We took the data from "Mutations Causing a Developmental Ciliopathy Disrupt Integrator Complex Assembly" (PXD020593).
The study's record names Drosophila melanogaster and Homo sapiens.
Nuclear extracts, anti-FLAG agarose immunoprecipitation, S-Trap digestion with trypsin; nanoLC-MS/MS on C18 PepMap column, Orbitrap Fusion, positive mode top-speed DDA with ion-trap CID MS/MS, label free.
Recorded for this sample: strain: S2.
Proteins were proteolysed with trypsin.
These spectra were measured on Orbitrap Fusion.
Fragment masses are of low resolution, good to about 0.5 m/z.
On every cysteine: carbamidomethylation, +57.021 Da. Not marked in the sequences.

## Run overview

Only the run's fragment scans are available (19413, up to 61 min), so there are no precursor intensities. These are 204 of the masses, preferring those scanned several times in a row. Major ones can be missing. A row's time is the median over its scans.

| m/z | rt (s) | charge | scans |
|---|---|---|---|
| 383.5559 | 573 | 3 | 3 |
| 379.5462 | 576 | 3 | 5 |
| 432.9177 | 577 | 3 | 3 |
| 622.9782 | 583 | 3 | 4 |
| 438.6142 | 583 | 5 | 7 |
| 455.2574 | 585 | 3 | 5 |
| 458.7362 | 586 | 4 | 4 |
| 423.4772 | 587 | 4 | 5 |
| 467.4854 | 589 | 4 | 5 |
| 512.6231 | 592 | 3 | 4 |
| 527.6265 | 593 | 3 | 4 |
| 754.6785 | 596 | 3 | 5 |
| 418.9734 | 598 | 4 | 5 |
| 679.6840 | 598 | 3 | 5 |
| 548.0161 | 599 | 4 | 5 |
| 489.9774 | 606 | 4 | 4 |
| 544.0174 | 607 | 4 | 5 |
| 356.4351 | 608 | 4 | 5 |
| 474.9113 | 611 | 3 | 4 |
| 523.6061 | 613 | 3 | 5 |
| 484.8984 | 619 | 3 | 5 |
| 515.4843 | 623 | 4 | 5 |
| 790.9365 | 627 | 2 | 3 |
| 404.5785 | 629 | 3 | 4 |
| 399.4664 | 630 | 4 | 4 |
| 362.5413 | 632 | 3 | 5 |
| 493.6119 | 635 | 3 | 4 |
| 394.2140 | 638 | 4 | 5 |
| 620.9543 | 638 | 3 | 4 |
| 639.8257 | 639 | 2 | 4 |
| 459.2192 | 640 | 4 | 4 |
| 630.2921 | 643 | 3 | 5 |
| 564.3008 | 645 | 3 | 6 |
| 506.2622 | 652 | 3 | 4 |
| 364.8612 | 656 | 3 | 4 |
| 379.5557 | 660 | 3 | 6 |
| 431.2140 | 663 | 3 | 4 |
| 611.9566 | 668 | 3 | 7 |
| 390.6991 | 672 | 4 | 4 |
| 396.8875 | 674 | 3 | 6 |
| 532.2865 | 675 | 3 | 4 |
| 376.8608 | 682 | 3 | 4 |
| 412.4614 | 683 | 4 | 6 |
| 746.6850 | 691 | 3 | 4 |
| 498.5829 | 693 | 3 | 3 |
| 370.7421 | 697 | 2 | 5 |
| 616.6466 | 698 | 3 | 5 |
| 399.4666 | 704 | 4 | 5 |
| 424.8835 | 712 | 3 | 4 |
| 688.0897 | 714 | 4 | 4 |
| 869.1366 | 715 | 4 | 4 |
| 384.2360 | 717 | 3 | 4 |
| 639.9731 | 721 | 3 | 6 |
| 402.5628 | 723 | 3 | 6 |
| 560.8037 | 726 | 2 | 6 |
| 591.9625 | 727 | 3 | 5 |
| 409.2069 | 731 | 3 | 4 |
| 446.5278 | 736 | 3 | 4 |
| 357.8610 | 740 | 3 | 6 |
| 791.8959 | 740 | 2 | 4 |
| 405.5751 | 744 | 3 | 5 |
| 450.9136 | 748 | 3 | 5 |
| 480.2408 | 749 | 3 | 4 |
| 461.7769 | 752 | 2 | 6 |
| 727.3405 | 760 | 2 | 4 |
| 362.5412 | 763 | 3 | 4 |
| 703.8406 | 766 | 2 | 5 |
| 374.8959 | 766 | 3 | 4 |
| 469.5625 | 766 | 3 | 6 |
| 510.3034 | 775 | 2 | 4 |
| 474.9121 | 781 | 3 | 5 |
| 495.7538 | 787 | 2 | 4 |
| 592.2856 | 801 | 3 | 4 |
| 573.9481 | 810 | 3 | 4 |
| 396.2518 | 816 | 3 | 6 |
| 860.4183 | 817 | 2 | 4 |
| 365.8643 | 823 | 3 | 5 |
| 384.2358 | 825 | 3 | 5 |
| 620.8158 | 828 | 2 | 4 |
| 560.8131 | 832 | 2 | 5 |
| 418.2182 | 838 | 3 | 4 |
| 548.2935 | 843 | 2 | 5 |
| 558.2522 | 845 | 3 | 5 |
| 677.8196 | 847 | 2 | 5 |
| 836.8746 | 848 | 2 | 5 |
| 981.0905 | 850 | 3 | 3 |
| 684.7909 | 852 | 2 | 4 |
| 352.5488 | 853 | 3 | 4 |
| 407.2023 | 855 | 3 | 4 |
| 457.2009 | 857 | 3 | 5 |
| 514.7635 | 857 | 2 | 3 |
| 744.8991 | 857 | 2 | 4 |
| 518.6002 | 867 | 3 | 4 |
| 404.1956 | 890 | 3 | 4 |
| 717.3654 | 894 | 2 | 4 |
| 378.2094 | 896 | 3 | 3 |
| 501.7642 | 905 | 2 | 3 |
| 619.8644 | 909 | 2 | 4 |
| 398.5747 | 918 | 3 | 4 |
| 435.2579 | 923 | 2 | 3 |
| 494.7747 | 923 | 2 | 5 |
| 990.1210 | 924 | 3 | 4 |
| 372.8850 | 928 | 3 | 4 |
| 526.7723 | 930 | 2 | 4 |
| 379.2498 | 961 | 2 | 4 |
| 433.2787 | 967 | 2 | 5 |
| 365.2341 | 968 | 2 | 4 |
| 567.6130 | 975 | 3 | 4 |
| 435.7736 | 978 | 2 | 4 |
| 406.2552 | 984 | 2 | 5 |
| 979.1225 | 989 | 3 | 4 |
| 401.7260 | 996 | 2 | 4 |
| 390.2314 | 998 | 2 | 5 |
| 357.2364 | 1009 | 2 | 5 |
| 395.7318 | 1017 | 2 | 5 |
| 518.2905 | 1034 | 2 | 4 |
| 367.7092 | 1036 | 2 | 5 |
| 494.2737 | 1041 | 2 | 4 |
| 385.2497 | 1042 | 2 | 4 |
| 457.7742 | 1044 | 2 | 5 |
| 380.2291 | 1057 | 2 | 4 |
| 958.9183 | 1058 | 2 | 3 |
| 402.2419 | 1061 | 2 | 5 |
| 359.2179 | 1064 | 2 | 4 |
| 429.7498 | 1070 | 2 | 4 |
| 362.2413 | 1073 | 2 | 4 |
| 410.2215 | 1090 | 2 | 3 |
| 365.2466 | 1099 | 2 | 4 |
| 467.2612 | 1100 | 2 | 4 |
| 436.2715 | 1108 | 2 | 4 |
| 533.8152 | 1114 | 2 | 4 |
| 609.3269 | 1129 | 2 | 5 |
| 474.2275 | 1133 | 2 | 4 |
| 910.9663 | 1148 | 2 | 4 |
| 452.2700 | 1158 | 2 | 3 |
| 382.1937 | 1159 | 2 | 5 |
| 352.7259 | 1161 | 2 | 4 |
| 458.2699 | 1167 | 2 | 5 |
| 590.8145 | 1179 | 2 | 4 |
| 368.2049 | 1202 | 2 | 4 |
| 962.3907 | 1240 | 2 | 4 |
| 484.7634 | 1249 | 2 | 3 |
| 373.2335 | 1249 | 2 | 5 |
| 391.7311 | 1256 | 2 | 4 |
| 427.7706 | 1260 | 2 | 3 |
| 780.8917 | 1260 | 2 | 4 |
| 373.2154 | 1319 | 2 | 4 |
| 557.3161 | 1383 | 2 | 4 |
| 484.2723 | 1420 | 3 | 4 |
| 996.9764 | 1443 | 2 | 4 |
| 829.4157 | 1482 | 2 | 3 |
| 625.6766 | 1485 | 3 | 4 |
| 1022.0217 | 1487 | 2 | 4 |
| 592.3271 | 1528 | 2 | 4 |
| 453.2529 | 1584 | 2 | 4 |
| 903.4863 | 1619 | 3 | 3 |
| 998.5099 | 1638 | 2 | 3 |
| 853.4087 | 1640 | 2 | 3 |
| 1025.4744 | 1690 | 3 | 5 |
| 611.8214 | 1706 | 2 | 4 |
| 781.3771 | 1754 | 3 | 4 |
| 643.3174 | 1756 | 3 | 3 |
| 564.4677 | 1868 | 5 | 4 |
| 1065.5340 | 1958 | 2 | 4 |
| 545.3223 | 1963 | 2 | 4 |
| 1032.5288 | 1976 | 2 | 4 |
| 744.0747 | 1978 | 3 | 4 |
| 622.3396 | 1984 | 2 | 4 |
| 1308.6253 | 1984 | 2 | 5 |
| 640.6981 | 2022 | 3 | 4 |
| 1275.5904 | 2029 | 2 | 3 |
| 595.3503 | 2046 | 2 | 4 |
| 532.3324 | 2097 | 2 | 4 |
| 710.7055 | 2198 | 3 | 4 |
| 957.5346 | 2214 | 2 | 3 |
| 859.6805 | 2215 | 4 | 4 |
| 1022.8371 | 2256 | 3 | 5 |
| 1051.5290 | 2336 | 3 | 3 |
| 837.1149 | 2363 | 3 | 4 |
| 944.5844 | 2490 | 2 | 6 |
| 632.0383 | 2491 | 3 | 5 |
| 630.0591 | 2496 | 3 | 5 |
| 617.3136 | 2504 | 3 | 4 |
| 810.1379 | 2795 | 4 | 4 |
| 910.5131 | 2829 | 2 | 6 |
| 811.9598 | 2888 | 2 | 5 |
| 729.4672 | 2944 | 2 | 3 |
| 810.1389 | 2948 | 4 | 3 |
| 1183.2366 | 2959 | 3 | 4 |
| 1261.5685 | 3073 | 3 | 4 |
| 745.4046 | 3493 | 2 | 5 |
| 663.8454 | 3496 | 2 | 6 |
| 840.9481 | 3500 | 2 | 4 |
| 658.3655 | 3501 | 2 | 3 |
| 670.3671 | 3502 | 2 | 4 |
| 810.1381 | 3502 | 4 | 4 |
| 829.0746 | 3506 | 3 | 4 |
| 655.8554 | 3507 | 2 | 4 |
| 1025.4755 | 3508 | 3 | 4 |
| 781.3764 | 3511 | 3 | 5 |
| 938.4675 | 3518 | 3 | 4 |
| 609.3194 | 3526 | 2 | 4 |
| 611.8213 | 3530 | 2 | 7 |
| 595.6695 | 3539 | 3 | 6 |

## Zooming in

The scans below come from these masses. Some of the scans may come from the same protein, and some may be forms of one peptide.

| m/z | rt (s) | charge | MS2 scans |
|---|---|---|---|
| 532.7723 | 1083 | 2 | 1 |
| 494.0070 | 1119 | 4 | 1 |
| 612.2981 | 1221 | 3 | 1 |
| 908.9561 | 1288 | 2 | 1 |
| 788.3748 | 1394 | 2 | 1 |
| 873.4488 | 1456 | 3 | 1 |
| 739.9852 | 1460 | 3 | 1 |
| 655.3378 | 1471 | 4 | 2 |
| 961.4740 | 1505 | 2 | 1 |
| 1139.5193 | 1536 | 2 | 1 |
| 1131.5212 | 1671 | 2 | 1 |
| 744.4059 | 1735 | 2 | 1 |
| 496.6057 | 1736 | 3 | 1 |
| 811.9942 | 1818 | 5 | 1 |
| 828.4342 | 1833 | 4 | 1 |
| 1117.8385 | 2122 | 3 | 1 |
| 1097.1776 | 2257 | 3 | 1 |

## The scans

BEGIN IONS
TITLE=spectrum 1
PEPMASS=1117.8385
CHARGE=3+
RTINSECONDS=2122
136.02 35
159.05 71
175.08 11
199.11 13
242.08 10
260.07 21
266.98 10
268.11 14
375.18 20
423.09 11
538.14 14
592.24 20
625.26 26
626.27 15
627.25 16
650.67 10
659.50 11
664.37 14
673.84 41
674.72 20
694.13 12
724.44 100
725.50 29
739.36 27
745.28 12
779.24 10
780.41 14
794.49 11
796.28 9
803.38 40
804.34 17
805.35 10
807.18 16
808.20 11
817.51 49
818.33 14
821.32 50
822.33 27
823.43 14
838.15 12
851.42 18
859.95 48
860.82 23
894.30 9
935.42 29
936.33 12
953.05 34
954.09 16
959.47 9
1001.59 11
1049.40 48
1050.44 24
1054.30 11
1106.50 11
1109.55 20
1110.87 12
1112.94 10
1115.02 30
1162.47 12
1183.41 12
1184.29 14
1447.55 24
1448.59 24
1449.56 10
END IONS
Peaks accounted for: y1 +R 175.08, y3 +SL 375.18, y4 +Y 538.14, y5 +S 625.26, y6 +V 724.44, y7 +P 821.32, y8 +N 935.42, y9 +N 1049.40, y10 +I 1162.47, y13 +PTS 1447.55, y14^2 +W 817.51, b6 694.13, b7 +L 807.18, b8 +S 894.30, b9 +C 1054.30, b10 +E 1183.41, b10^2 592.24, b11^2 +Y 673.84, b12^2 +M 739.36, b13^2 +Q 803.38, b14^2 +L 859.95, b15^2 +W 953.05, b16^2 +P 1001.59, a7 779.24, imm Y 136.02, imm W 159.05, y6 isotope 725.50, y7 isotope 822.33, y8 isotope 936.33, y9 isotope 1050.44, y13 isotope 1448.59
Proposed sequence: DDPNHDLSCEYMQLWPTSINNPVSYSLR - almost certain
Protein: Integrator complex subunit 8 (IntS8, A1ZAK1)

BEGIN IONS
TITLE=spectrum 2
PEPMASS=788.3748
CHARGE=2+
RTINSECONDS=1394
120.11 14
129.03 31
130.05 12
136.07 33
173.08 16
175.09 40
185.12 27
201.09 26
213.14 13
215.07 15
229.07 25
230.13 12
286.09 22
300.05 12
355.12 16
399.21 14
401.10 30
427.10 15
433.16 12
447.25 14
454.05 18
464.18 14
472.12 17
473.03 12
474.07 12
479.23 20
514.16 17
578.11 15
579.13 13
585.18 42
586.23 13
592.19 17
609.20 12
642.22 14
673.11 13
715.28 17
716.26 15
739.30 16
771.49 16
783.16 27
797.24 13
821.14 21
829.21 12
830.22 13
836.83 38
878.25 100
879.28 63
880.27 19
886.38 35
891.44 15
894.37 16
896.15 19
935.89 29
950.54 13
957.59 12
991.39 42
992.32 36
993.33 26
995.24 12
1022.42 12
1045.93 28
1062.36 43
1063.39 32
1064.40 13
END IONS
Peaks accounted for: y1 +R 175.09, y4 +SAM 464.18, y7 +NNE 821.14, y8 +G 878.25, y9 +I 991.39, y10 +A 1062.36, b2 +GD 173.08, b3 +L 286.09, b4 +D 401.10, b5 +L 514.16, b6 +A 585.18, b6 isotope 586.23, y8 isotope 879.28, y10 isotope 1063.39
Proposed sequence: GDLDLAIGNNESAMR - almost certain
Protein: Integrator complex subunit 8 (IntS8, A1ZAK1)

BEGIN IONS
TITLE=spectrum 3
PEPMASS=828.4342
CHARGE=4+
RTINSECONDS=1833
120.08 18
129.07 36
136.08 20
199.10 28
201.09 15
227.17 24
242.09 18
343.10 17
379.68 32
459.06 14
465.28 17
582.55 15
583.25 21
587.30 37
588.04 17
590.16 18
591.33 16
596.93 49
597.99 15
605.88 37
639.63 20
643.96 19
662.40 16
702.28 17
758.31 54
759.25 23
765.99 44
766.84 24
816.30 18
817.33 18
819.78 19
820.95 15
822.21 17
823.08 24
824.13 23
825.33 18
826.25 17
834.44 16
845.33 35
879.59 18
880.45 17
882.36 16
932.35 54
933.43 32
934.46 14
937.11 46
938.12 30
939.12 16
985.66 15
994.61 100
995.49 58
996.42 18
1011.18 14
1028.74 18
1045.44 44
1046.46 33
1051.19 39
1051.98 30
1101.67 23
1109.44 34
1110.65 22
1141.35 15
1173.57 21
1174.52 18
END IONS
Peaks accounted for: none made
Proposed sequence: none found

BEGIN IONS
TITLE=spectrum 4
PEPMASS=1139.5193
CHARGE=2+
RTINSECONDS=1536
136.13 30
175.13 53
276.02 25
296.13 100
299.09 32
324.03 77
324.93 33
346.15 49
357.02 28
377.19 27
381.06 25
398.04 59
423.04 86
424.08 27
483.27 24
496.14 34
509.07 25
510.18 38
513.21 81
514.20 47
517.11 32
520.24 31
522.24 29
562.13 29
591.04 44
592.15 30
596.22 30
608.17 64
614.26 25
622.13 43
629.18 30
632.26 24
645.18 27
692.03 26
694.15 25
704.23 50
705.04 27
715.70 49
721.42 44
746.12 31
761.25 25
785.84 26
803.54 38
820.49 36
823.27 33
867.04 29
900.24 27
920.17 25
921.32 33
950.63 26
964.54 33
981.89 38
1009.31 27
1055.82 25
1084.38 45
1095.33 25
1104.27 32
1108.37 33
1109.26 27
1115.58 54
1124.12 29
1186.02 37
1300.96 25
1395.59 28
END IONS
Peaks accounted for: y1 +R 175.13, y4 +PLQ 513.21, y6 +TM(ox) 761.25, y8 +YC 1084.38, b2 +CY 324.03, b3 +V 423.04, b5 +NA 608.17, b6 +L 721.42, b7 +V 820.49, b6-NH3 704.23, a2 296.13, a4 509.07, y7 or b8 921.32, imm Y 136.13, b3 isotope 424.08, b6-NH3 isotope 705.04
Proposed sequence: CYVNALVTGTDYCTM(ox)PLQR - almost certain
Protein: Integrator complex subunit 8 (IntS8, A1ZAK1)

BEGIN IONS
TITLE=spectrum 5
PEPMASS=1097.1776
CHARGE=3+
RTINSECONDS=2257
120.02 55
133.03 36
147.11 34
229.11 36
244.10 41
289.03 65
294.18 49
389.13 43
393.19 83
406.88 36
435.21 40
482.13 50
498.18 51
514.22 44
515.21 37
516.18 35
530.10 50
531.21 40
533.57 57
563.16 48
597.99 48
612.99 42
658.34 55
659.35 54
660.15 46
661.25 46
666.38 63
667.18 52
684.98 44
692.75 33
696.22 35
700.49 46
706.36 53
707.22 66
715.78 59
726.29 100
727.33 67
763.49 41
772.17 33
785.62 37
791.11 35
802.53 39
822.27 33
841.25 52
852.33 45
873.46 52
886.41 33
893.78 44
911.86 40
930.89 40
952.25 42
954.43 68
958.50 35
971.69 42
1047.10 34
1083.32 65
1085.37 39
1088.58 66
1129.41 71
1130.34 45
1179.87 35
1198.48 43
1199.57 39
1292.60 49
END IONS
Peaks accounted for: y1 +K 147.11, y2 +F 294.18, y3 +V 393.19, y5 +GI 563.16, y6 +Y 726.29, y7 +D 841.25, y8 +I 954.43, y9 +E 1083.32, y10 +D 1198.48, y15^2 930.89, y24^3 958.50, b5 530.10, b12^2 666.38, b13^2 +V 715.78, b14^2 +L 772.17, b15^2 +C 852.33, a1 133.03, imm F 120.02, y10 isotope 1199.57
Proposed sequence: CAANLGCHM(ox)QATVLCQFLDEIDYGIVFK - almost certain
Protein: Integrator complex subunit 8 (IntS8, A1ZAK1)

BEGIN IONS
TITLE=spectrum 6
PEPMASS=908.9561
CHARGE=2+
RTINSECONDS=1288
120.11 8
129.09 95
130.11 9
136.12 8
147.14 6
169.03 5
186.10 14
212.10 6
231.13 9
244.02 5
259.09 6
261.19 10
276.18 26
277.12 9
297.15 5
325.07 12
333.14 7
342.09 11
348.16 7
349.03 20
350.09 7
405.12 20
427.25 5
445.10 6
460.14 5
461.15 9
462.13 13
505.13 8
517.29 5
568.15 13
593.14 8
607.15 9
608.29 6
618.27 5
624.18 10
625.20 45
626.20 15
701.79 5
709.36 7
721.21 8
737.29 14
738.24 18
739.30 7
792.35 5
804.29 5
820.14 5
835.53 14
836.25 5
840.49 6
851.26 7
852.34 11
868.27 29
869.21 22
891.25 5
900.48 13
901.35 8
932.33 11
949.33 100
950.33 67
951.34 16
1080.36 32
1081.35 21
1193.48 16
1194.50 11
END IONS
Peaks accounted for: y1 +K 147.14, y2 +N 261.19, y3 +S 348.16, y4 +G 405.12, y5 +Y 568.15, y6 +G 625.20, y7 +I 738.24, y8 +N 852.34, y9 +P 949.33, y10 +M 1080.36, y11 +L 1193.48, y15^2 835.53, b2 +FK 276.18, b3 +G 333.14, b4 +Q 461.15, b5 +Y 624.18, b6 +L 737.29, b7 +M 868.27, y1-H2O 129.09, y2-NH3 244.02, y7-NH3 721.21, y9-NH3 932.33, b2-NH3 259.09, b7-NH3 851.26, a6 709.36, b5-NH3 or y6-H2O 607.15, imm Y 136.12, y6 isotope 626.20, y7 isotope 739.30, y9 isotope 950.33, y10 isotope 1081.35, y11 isotope 1194.50
Proposed sequence: FKGQYLMPNIGYGSNK - almost certain
Protein: Large ribosomal subunit protein eL32 (RpL32, P04359)

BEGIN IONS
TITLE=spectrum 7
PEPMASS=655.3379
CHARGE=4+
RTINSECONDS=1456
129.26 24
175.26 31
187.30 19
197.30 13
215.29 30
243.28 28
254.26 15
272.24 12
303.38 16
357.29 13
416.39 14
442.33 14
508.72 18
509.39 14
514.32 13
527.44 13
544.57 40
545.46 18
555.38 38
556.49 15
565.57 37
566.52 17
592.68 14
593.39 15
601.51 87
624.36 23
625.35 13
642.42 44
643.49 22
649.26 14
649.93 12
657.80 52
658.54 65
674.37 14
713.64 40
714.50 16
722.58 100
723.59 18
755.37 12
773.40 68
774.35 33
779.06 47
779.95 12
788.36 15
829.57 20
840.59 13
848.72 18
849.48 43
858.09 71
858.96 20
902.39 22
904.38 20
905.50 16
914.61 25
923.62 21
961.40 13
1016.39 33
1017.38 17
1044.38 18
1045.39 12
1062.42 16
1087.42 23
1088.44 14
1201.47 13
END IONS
Peaks accounted for: y1 +R 175.26, y2 +K 303.38, y3 +I 416.39, y5 +EE 674.37, y6 +N 788.36, y7 +N 902.39, y8 +N 1016.39, y8^2 508.72, y9 +A 1087.42, y9^2 544.57, y10 +N 1201.47, y10^2 601.51, y11^2 +L 657.80, y12^2 +E 722.58, y13^2 +L 779.06, y14^2 +T 829.57, y15^2 +G 858.09, y16^2 +M 923.62, b4 442.33, b5 +I 555.38, b6 +S 642.42, b7 +M 773.40, b8 +M 904.38, b9 +G 961.40, b10 +T 1062.42, y16-H2O^2 914.61, b6-H2O 624.36, b7-H2O 755.37, b5 isotope 556.49, b6 isotope 643.49, b7 isotope 774.35, y8 isotope 1017.38, y9 isotope 1088.44
Proposed sequence: KLEAISMMGTLELNANNNEEIKR - almost certain
Protein: Integrator complex subunit 8 (IntS8, A1ZAK1)

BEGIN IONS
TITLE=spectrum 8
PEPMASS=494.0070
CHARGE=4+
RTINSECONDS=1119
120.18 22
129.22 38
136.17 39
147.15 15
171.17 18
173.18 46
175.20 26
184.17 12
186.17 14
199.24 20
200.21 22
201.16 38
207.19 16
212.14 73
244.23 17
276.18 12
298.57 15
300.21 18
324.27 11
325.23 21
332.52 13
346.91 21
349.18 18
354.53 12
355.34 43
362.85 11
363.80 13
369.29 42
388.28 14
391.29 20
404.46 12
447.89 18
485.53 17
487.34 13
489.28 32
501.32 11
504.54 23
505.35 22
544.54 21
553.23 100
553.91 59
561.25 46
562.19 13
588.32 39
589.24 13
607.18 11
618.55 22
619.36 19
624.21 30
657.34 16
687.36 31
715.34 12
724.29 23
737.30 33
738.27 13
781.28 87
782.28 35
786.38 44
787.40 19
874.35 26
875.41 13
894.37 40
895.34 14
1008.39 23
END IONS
Relative to scan 6, the neutral mass is about 156.10 Da heavier. Shared peaks include scan 6's b2, b5 and b6. Shifted by that mass: that scan's y4 to 561.25 (y5 here), y5 to 724.29 (y6 here), y6 to 781.28 (y7 here), y7 to 894.37 (y8 here), y8 to 1008.39 (y9 here).
Peaks accounted for: y5 561.25, y6 +Y 724.29, y6^2 362.85, y7 +G 781.28, y7^2 391.29, y8 +I 894.37, y8^2 447.89, y9 +N 1008.39, y10^2 +P 553.23, b2 +FK 276.18, b5 +GQY 624.21, b6 +L 737.30, b5-NH3 607.18, b6^2 or y10^3 369.29, imm Y 136.17, y5 isotope 562.19, b6 isotope 738.27, y7 isotope 782.28, y8 isotope 895.34
Proposed sequence: FKGQYLMPNIGYGSNKR - almost certain
Protein: Large ribosomal subunit protein eL32 (RpL32, P04359)

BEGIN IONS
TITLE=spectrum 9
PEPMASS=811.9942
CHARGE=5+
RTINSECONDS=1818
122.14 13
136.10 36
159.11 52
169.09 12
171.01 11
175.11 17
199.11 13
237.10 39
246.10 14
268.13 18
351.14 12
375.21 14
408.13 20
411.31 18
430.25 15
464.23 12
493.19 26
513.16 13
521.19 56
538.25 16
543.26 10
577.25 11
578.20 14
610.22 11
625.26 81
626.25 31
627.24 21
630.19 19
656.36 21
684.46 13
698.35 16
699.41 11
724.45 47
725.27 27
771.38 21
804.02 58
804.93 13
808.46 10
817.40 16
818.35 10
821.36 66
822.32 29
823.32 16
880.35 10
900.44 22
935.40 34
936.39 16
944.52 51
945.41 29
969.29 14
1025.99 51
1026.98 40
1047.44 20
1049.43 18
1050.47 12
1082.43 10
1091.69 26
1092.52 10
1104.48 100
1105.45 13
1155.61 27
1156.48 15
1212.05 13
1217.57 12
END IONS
Relative to scan 1, the neutral mass is about 704.44 Da heavier. Recurring here: scan 1's y1, y3, y4, y5, y7, y9 and y14^2. Moved by the same mass, divided by the ion's charge: scan 1's b10^2 to 944.52 (b16^2 here), b11^2 to 1025.99 (b17^2 here), b12^2 to 1091.69 (b18^2 here), b13^2 to 1155.61 (b19^2 here), b14^2 to 1212.05 (b20^2 here).
Peaks accounted for: y1 +R 175.11, y3 +SL 375.21, y4 +Y 538.25, y5 +S 625.26, y7 +PV 821.36, y9 +NN 1049.43, y14^2 817.40, b2 +VH 237.10, b3 +N 351.14, b4 +I 464.23, b5 +L 577.25, b16^2 944.52, b17^2 +Y 1025.99, b18^2 +M 1091.69, b19^2 +Q 1155.61, b20^2 +L 1212.05, y4-NH3 521.19, b18-H2O^2 1082.43, y6 or y13^2 724.45, y8 or b8 935.40, imm Y 136.10, imm W 159.11, y5 isotope 626.25, y7 isotope 822.32, y9 isotope 1050.47
Proposed sequence: VHNILKDDPNHDLSCEYMQLWPTSINNPVSYSLR - almost certain
Protein: Integrator complex subunit 8 (IntS8, A1ZAK1)

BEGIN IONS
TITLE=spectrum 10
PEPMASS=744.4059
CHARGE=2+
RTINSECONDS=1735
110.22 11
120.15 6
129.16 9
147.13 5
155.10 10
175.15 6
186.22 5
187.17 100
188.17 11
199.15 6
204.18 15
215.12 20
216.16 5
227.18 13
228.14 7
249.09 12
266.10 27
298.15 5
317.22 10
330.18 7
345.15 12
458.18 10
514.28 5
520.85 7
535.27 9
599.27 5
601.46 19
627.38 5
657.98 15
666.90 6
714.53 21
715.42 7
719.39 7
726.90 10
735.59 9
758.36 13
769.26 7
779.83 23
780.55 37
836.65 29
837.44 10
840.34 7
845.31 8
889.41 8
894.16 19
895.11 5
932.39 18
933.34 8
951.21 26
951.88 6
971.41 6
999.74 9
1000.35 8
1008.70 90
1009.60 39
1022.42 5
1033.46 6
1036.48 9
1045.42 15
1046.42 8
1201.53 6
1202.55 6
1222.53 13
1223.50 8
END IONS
Peaks accounted for: y1 +K 147.13, y2 +G 204.18, y3 +I 317.22, y5 +SM 535.27, y7 +AI 719.39, y9 +GL 889.41, y10 +F 1036.48, y12 +SV 1222.53, b2 +HQ 266.10, b5 +SVF 599.27, b7 +GL 769.26, b8 +A 840.34, y1-H2O 129.16, y2-H2O 186.22, y2-NH3 187.17, b2-NH3 249.09, b10-H2O 1022.42, precursor-H2O^2 735.59, imm F 120.15, y12 isotope 1223.50
Proposed sequence: HQSVFGLAISMIGK - almost certain
Protein: Integrator complex subunit 8 (IntS8, A1ZAK1)

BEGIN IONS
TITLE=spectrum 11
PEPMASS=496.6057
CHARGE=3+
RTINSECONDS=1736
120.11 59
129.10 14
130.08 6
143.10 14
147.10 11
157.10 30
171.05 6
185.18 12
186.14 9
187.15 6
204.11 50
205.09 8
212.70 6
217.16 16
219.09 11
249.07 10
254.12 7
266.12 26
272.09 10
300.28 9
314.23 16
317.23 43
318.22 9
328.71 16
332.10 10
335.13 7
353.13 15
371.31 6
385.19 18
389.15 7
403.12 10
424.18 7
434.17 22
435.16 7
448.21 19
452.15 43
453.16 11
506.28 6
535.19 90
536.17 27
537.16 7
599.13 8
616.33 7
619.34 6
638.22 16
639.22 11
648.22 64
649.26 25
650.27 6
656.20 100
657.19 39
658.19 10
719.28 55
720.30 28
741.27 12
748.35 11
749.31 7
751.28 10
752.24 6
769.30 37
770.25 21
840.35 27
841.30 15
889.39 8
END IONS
The same neutral mass as scan 10, at another charge and at about the same time. Recurring here: that scan's b7, b8, y1, y2, y3, y5, y7 and y9.
Peaks accounted for: y1 +K 147.10, y2 +G 204.11, y3 +I 317.23, y4 +M 448.21, y5 +S 535.19, y6 +I 648.22, y7 +A 719.28, y9 +GL 889.39, b2 +HQ 266.12, b3 +S 353.13, b4 +V 452.15, b5 +F 599.13, b5^2 300.28, b6 +G 656.20, b6^2 328.71, b7 +L 769.30, b7^2 385.19, b8 +A 840.35, b2-NH3 249.07, b3-H2O 335.13, b4-H2O 434.17, b6-H2O 638.22, b7-H2O 751.28, a4 424.18, imm F 120.11, b4 isotope 453.16, y5 isotope 536.17, y6 isotope 649.26, b6 isotope 657.19, y7 isotope 720.30, b7-H2O isotope 752.24, b7 isotope 770.25, b8 isotope 841.30
Proposed sequence: HQSVFGLAISMIGK - almost certain
Protein: Integrator complex subunit 8 (IntS8, A1ZAK1)

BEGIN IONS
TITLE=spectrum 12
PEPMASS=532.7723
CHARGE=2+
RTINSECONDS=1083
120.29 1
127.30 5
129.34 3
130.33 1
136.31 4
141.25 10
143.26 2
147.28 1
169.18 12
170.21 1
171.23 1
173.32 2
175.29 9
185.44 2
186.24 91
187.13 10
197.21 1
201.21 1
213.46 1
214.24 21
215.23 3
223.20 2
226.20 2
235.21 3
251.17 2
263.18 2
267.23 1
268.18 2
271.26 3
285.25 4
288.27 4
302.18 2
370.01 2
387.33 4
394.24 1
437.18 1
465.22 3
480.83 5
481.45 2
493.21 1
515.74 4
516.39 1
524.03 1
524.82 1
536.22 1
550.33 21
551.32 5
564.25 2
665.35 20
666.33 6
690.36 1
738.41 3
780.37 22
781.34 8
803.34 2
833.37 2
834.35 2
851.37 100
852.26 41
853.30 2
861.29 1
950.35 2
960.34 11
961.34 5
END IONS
Peaks accounted for: y1 +R 175.29, y2 +I 288.27, y3 +V 387.33, y4 +Y 550.33, y5 +D 665.35, y6 +D 780.37, y7 +A 851.37, b2 +NV 214.24, b3 +A 285.25, y2-NH3 271.26, y7-H2O 833.37, b3-NH3 268.18, a2 186.24, imm Y 136.31, y4 isotope 551.32, y5 isotope 666.33, y6 isotope 781.34, y7 isotope 852.26
Proposed sequence: NVADDYVIR - almost certain
Protein: Integrator complex subunit 8 (IntS8, A1ZAK1)

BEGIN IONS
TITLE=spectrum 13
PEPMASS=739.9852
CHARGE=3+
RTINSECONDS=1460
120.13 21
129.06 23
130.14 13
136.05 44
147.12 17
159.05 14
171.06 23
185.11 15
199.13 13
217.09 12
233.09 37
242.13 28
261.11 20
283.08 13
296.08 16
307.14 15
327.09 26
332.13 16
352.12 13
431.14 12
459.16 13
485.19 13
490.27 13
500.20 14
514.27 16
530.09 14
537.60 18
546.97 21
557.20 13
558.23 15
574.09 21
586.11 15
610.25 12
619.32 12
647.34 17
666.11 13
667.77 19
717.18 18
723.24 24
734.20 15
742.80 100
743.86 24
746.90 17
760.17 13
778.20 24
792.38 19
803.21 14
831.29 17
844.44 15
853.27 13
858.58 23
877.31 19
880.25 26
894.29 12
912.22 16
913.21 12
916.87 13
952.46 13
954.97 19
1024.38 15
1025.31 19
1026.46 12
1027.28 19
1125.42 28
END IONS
Peaks accounted for: y1 +K 147.12, y2 +C 307.14, y4 +HL 557.20, y5 +C 717.18, y6 +Y 880.25, y7 +F 1027.28, y7^2 514.27, y11^2 742.80, y12^2 +V 792.38, b2 +ES 217.09, y1-H2O 129.06, b3-H2O 296.08, b4-H2O 459.16, b5-H2O 530.09, b8 or b14^2 831.29, imm F 120.13, imm Y 136.05
Proposed sequence: ESPYASVPNDMFYCHLCK - almost certain
Protein: Zinc finger protein on ecdysone puffs (Pep, P41073)

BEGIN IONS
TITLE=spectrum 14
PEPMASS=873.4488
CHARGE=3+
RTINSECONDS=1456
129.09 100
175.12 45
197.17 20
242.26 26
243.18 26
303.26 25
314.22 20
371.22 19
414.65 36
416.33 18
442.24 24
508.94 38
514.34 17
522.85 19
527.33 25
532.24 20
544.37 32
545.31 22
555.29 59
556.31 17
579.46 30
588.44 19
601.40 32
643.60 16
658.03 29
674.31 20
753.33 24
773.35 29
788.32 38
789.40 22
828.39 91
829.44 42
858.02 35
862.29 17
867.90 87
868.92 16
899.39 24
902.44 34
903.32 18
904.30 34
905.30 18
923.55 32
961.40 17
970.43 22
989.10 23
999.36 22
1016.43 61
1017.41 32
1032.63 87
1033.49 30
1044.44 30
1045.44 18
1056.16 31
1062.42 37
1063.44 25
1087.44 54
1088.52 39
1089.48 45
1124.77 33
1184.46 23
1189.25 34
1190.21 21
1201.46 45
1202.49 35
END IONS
Same neutral mass as scan 7, in a different charge state and at about the same time. Shared peaks include that scan's y8, y9, y9^2, y10, y10^2, y11^2, y15^2 and y16^2.
Peaks accounted for: y1 +R 175.12, y2 +K 303.26, y3 +I 416.33, y5 +EE 674.31, y6 +N 788.32, y7 +N 902.44, y8 +N 1016.43, y9 +A 1087.44, y9^2 544.37, y10 +N 1201.46, y10^2 601.40, y11^2 +L 658.03, y15^2 858.02, y16^2 +M 923.55, y17^2 +M 989.10, y18^2 +S 1032.63, y19^2 +I 1089.48, y20^2 +A 1124.77, y21^2 +E 1189.25, b3 +KLE 371.22, b4 +A 442.24, b5 +I 555.29, b7 +SM 773.35, b8 +M 904.30, b9 +G 961.40, b10 +T 1062.42, b11^2 +L 588.44, y8-NH3 999.36, y10-NH3 1184.46, b10-H2O 1044.44, b11-H2O^2 579.46, y4-H2O or a5 527.33, b5 isotope 556.31, y6 isotope 789.40, y7 isotope 903.32, b8 isotope 905.30, y8 isotope 1017.41, b10 isotope 1063.44, y9 isotope 1088.52, y10 isotope 1202.49
Proposed sequence: KLEAISMMGTLELNANNNEEIKR - almost certain
Protein: Integrator complex subunit 8 (IntS8, A1ZAK1)

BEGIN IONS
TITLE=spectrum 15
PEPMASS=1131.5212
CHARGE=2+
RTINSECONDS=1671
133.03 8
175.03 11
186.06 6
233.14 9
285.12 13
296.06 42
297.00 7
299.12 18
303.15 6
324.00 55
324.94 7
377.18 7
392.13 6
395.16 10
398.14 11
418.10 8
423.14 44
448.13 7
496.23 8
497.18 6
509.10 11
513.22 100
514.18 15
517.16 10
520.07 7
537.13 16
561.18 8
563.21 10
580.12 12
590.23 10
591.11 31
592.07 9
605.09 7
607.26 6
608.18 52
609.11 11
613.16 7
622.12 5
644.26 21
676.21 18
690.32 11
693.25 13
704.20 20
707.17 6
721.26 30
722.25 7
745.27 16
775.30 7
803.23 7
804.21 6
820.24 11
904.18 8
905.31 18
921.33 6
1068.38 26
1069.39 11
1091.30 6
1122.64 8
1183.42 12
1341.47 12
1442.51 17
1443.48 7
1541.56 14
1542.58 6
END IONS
Relative to scan 4, the neutral mass is about 16.00 Da lighter. Recurring here: that scan's b2, b3, b5, b6, b7, y1 and y4. Shifted by that mass: that scan's y6 to 745.27, y8 to 1068.38.
Peaks accounted for: y1 +R 175.03, y2 +Q 303.15, y4 +PL 513.22, y5 +M 644.26, y6 +T 745.27, y7 +C 905.31, y8 +Y 1068.38, y9 +D 1183.42, y11 +GT 1341.47, y12 +T 1442.51, y13 +V 1541.56, b2 +CY 324.00, b3 +V 423.14, b4 +N 537.13, b5 +A 608.18, b6 +L 721.26, b7 +V 820.24, b8 +T 921.33, y2-H2O 285.12, y3-H2O 398.14, y4-NH3 496.23, b4-NH3 520.07, b5-H2O 590.23, b5-NH3 591.11, b6-NH3 704.20, b7-NH3 803.23, b8-NH3 904.18, a1 133.03, a2 296.06, a3 395.16, a4 509.10, a5 580.12, a6 693.25, precursor-H2O^2 1122.64, y4 isotope 514.18, b5-NH3 isotope 592.07, b5 isotope 609.11, b6 isotope 722.25, y8 isotope 1069.39, y12 isotope 1443.48, y13 isotope 1542.58
Proposed sequence: CYVNALVTGTDYCTMPLQR - almost certain
Protein: Integrator complex subunit 8 (IntS8, A1ZAK1)

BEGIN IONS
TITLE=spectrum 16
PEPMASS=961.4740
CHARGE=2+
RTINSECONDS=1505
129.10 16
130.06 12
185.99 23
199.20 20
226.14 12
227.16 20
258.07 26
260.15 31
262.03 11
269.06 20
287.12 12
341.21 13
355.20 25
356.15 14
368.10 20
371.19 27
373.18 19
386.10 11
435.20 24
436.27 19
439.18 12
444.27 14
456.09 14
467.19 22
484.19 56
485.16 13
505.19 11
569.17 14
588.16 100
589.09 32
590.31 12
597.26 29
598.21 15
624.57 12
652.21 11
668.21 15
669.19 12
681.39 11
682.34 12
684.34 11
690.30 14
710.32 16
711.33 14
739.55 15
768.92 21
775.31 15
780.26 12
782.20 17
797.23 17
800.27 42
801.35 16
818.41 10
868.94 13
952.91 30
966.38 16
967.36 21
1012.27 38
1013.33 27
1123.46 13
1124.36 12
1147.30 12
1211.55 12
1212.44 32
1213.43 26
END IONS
Peaks accounted for: y5 588.16, y7 +PD 800.27, y9 +PD 1012.27, y11 +AE 1212.44, b2 +II 227.16, b3 +Q 355.20, b4 +E 484.19, b5 +I 597.26, b6 +L 710.32, b4-NH3 467.19, a2 199.20, a6 682.34, b4 isotope 485.16, y5 isotope 589.09, b5 isotope 598.21, y7 isotope 801.35, y9 isotope 1013.33, y11 isotope 1213.43
Proposed sequence: IIQEILAEPDPDPKDND - almost certain
Protein: GEO08928p1 (Irbp18, Q9VTE8)

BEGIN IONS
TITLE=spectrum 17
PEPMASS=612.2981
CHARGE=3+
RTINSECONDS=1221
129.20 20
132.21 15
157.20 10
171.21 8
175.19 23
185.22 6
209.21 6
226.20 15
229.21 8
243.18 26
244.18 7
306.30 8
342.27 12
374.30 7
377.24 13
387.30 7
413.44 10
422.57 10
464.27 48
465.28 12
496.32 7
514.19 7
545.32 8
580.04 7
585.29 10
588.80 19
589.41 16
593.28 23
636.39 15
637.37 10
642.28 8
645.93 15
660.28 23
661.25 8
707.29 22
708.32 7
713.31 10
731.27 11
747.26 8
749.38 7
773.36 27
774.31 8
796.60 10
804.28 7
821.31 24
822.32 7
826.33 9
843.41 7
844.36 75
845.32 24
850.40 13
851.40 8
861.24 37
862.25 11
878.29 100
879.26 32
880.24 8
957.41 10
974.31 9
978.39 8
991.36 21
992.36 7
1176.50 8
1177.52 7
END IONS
Compared with scan 2, this peptide measures about 259.14 Da heavier. Shared peaks include that scan's y1, y4, y7, y8 and y9. Moved by the same mass: scan 2's b3 to 545.32 (b5 here), b4 to 660.28 (b6 here), b5 to 773.36 (b7 here), b6 to 844.36 (b8 here).
Peaks accounted for: y1 +R 175.19, y3 +AM 377.24, y4 +S 464.27, y5 +E 593.28, y6 +N 707.29, y7 +N 821.31, y8 +G 878.29, y9 +I 991.36, y9^2 496.32, y11^2 +LA 588.80, y12^2 +D 645.93, b5 545.32, b6 +D 660.28, b7 +L 773.36, b7^2 387.30, b8 +A 844.36, b8^2 422.57, b9 +I 957.41, y7-NH3 804.28, y16-H2O^2 843.41, b2-NH3 243.18, b6-H2O 642.28, y4 isotope 465.28, b6 isotope 661.25, y6 isotope 708.32, b7 isotope 774.31, y7 isotope 822.32, b8 isotope 845.32, y8 isotope 879.26, y9 isotope 992.36
Proposed sequence: MKGDLDLAIGNNESAMR - almost certain
Protein: Integrator complex subunit 8 (IntS8, A1ZAK1)

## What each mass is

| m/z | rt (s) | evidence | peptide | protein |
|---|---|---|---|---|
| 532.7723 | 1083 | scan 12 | NVADDYVIR | IntS8 |
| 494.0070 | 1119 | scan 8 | FKGQYLMPNIGYGSNKR | RpL32 |
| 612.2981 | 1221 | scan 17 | MKGDLDLAIGNNESAMR | IntS8 |
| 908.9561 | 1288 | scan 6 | FKGQYLMPNIGYGSNK | RpL32 |
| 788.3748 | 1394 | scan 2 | GDLDLAIGNNESAMR | IntS8 |
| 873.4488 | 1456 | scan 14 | KLEAISMMGTLELNANNNEEIKR | IntS8 |
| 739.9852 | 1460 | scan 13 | ESPYASVPNDMFYCHLCK | Pep |
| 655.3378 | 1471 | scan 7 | KLEAISMMGTLELNANNNEEIKR | IntS8 |
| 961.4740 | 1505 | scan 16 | IIQEILAEPDPDPKDND | Irbp18 |
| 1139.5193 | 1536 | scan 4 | CYVNALVTGTDYCTM(ox)PLQR | IntS8 |
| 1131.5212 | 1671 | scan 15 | CYVNALVTGTDYCTMPLQR | IntS8 |
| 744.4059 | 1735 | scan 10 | HQSVFGLAISMIGK | IntS8 |
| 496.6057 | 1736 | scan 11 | HQSVFGLAISMIGK | IntS8 |
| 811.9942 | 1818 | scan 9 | VHNILKDDPNHDLSCEYMQLWPTSINNPVSYSLR | IntS8 |
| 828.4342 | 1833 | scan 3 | unassigned | - |
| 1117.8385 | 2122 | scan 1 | DDPNHDLSCEYMQLWPTSINNPVSYSLR | IntS8 |
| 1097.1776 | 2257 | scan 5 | CAANLGCHM(ox)QATVLCQFLDEIDYGIVFK | IntS8 |

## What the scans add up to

- Scans 1, 2, 4, 5, 7, 9, 10, 11, 12, 14, 15 and 17: 9 peptides of Integrator complex subunit 8 (IntS8, A1ZAK1). These scans cover residues 774-821, 847-891, 896-923 and 965-987 of its 1007 residues.
- Scans 6 and 8: 2 peptides of Large ribosomal subunit protein eL32 (RpL32, P04359). These scans cover residues 48-64 of its 134 residues.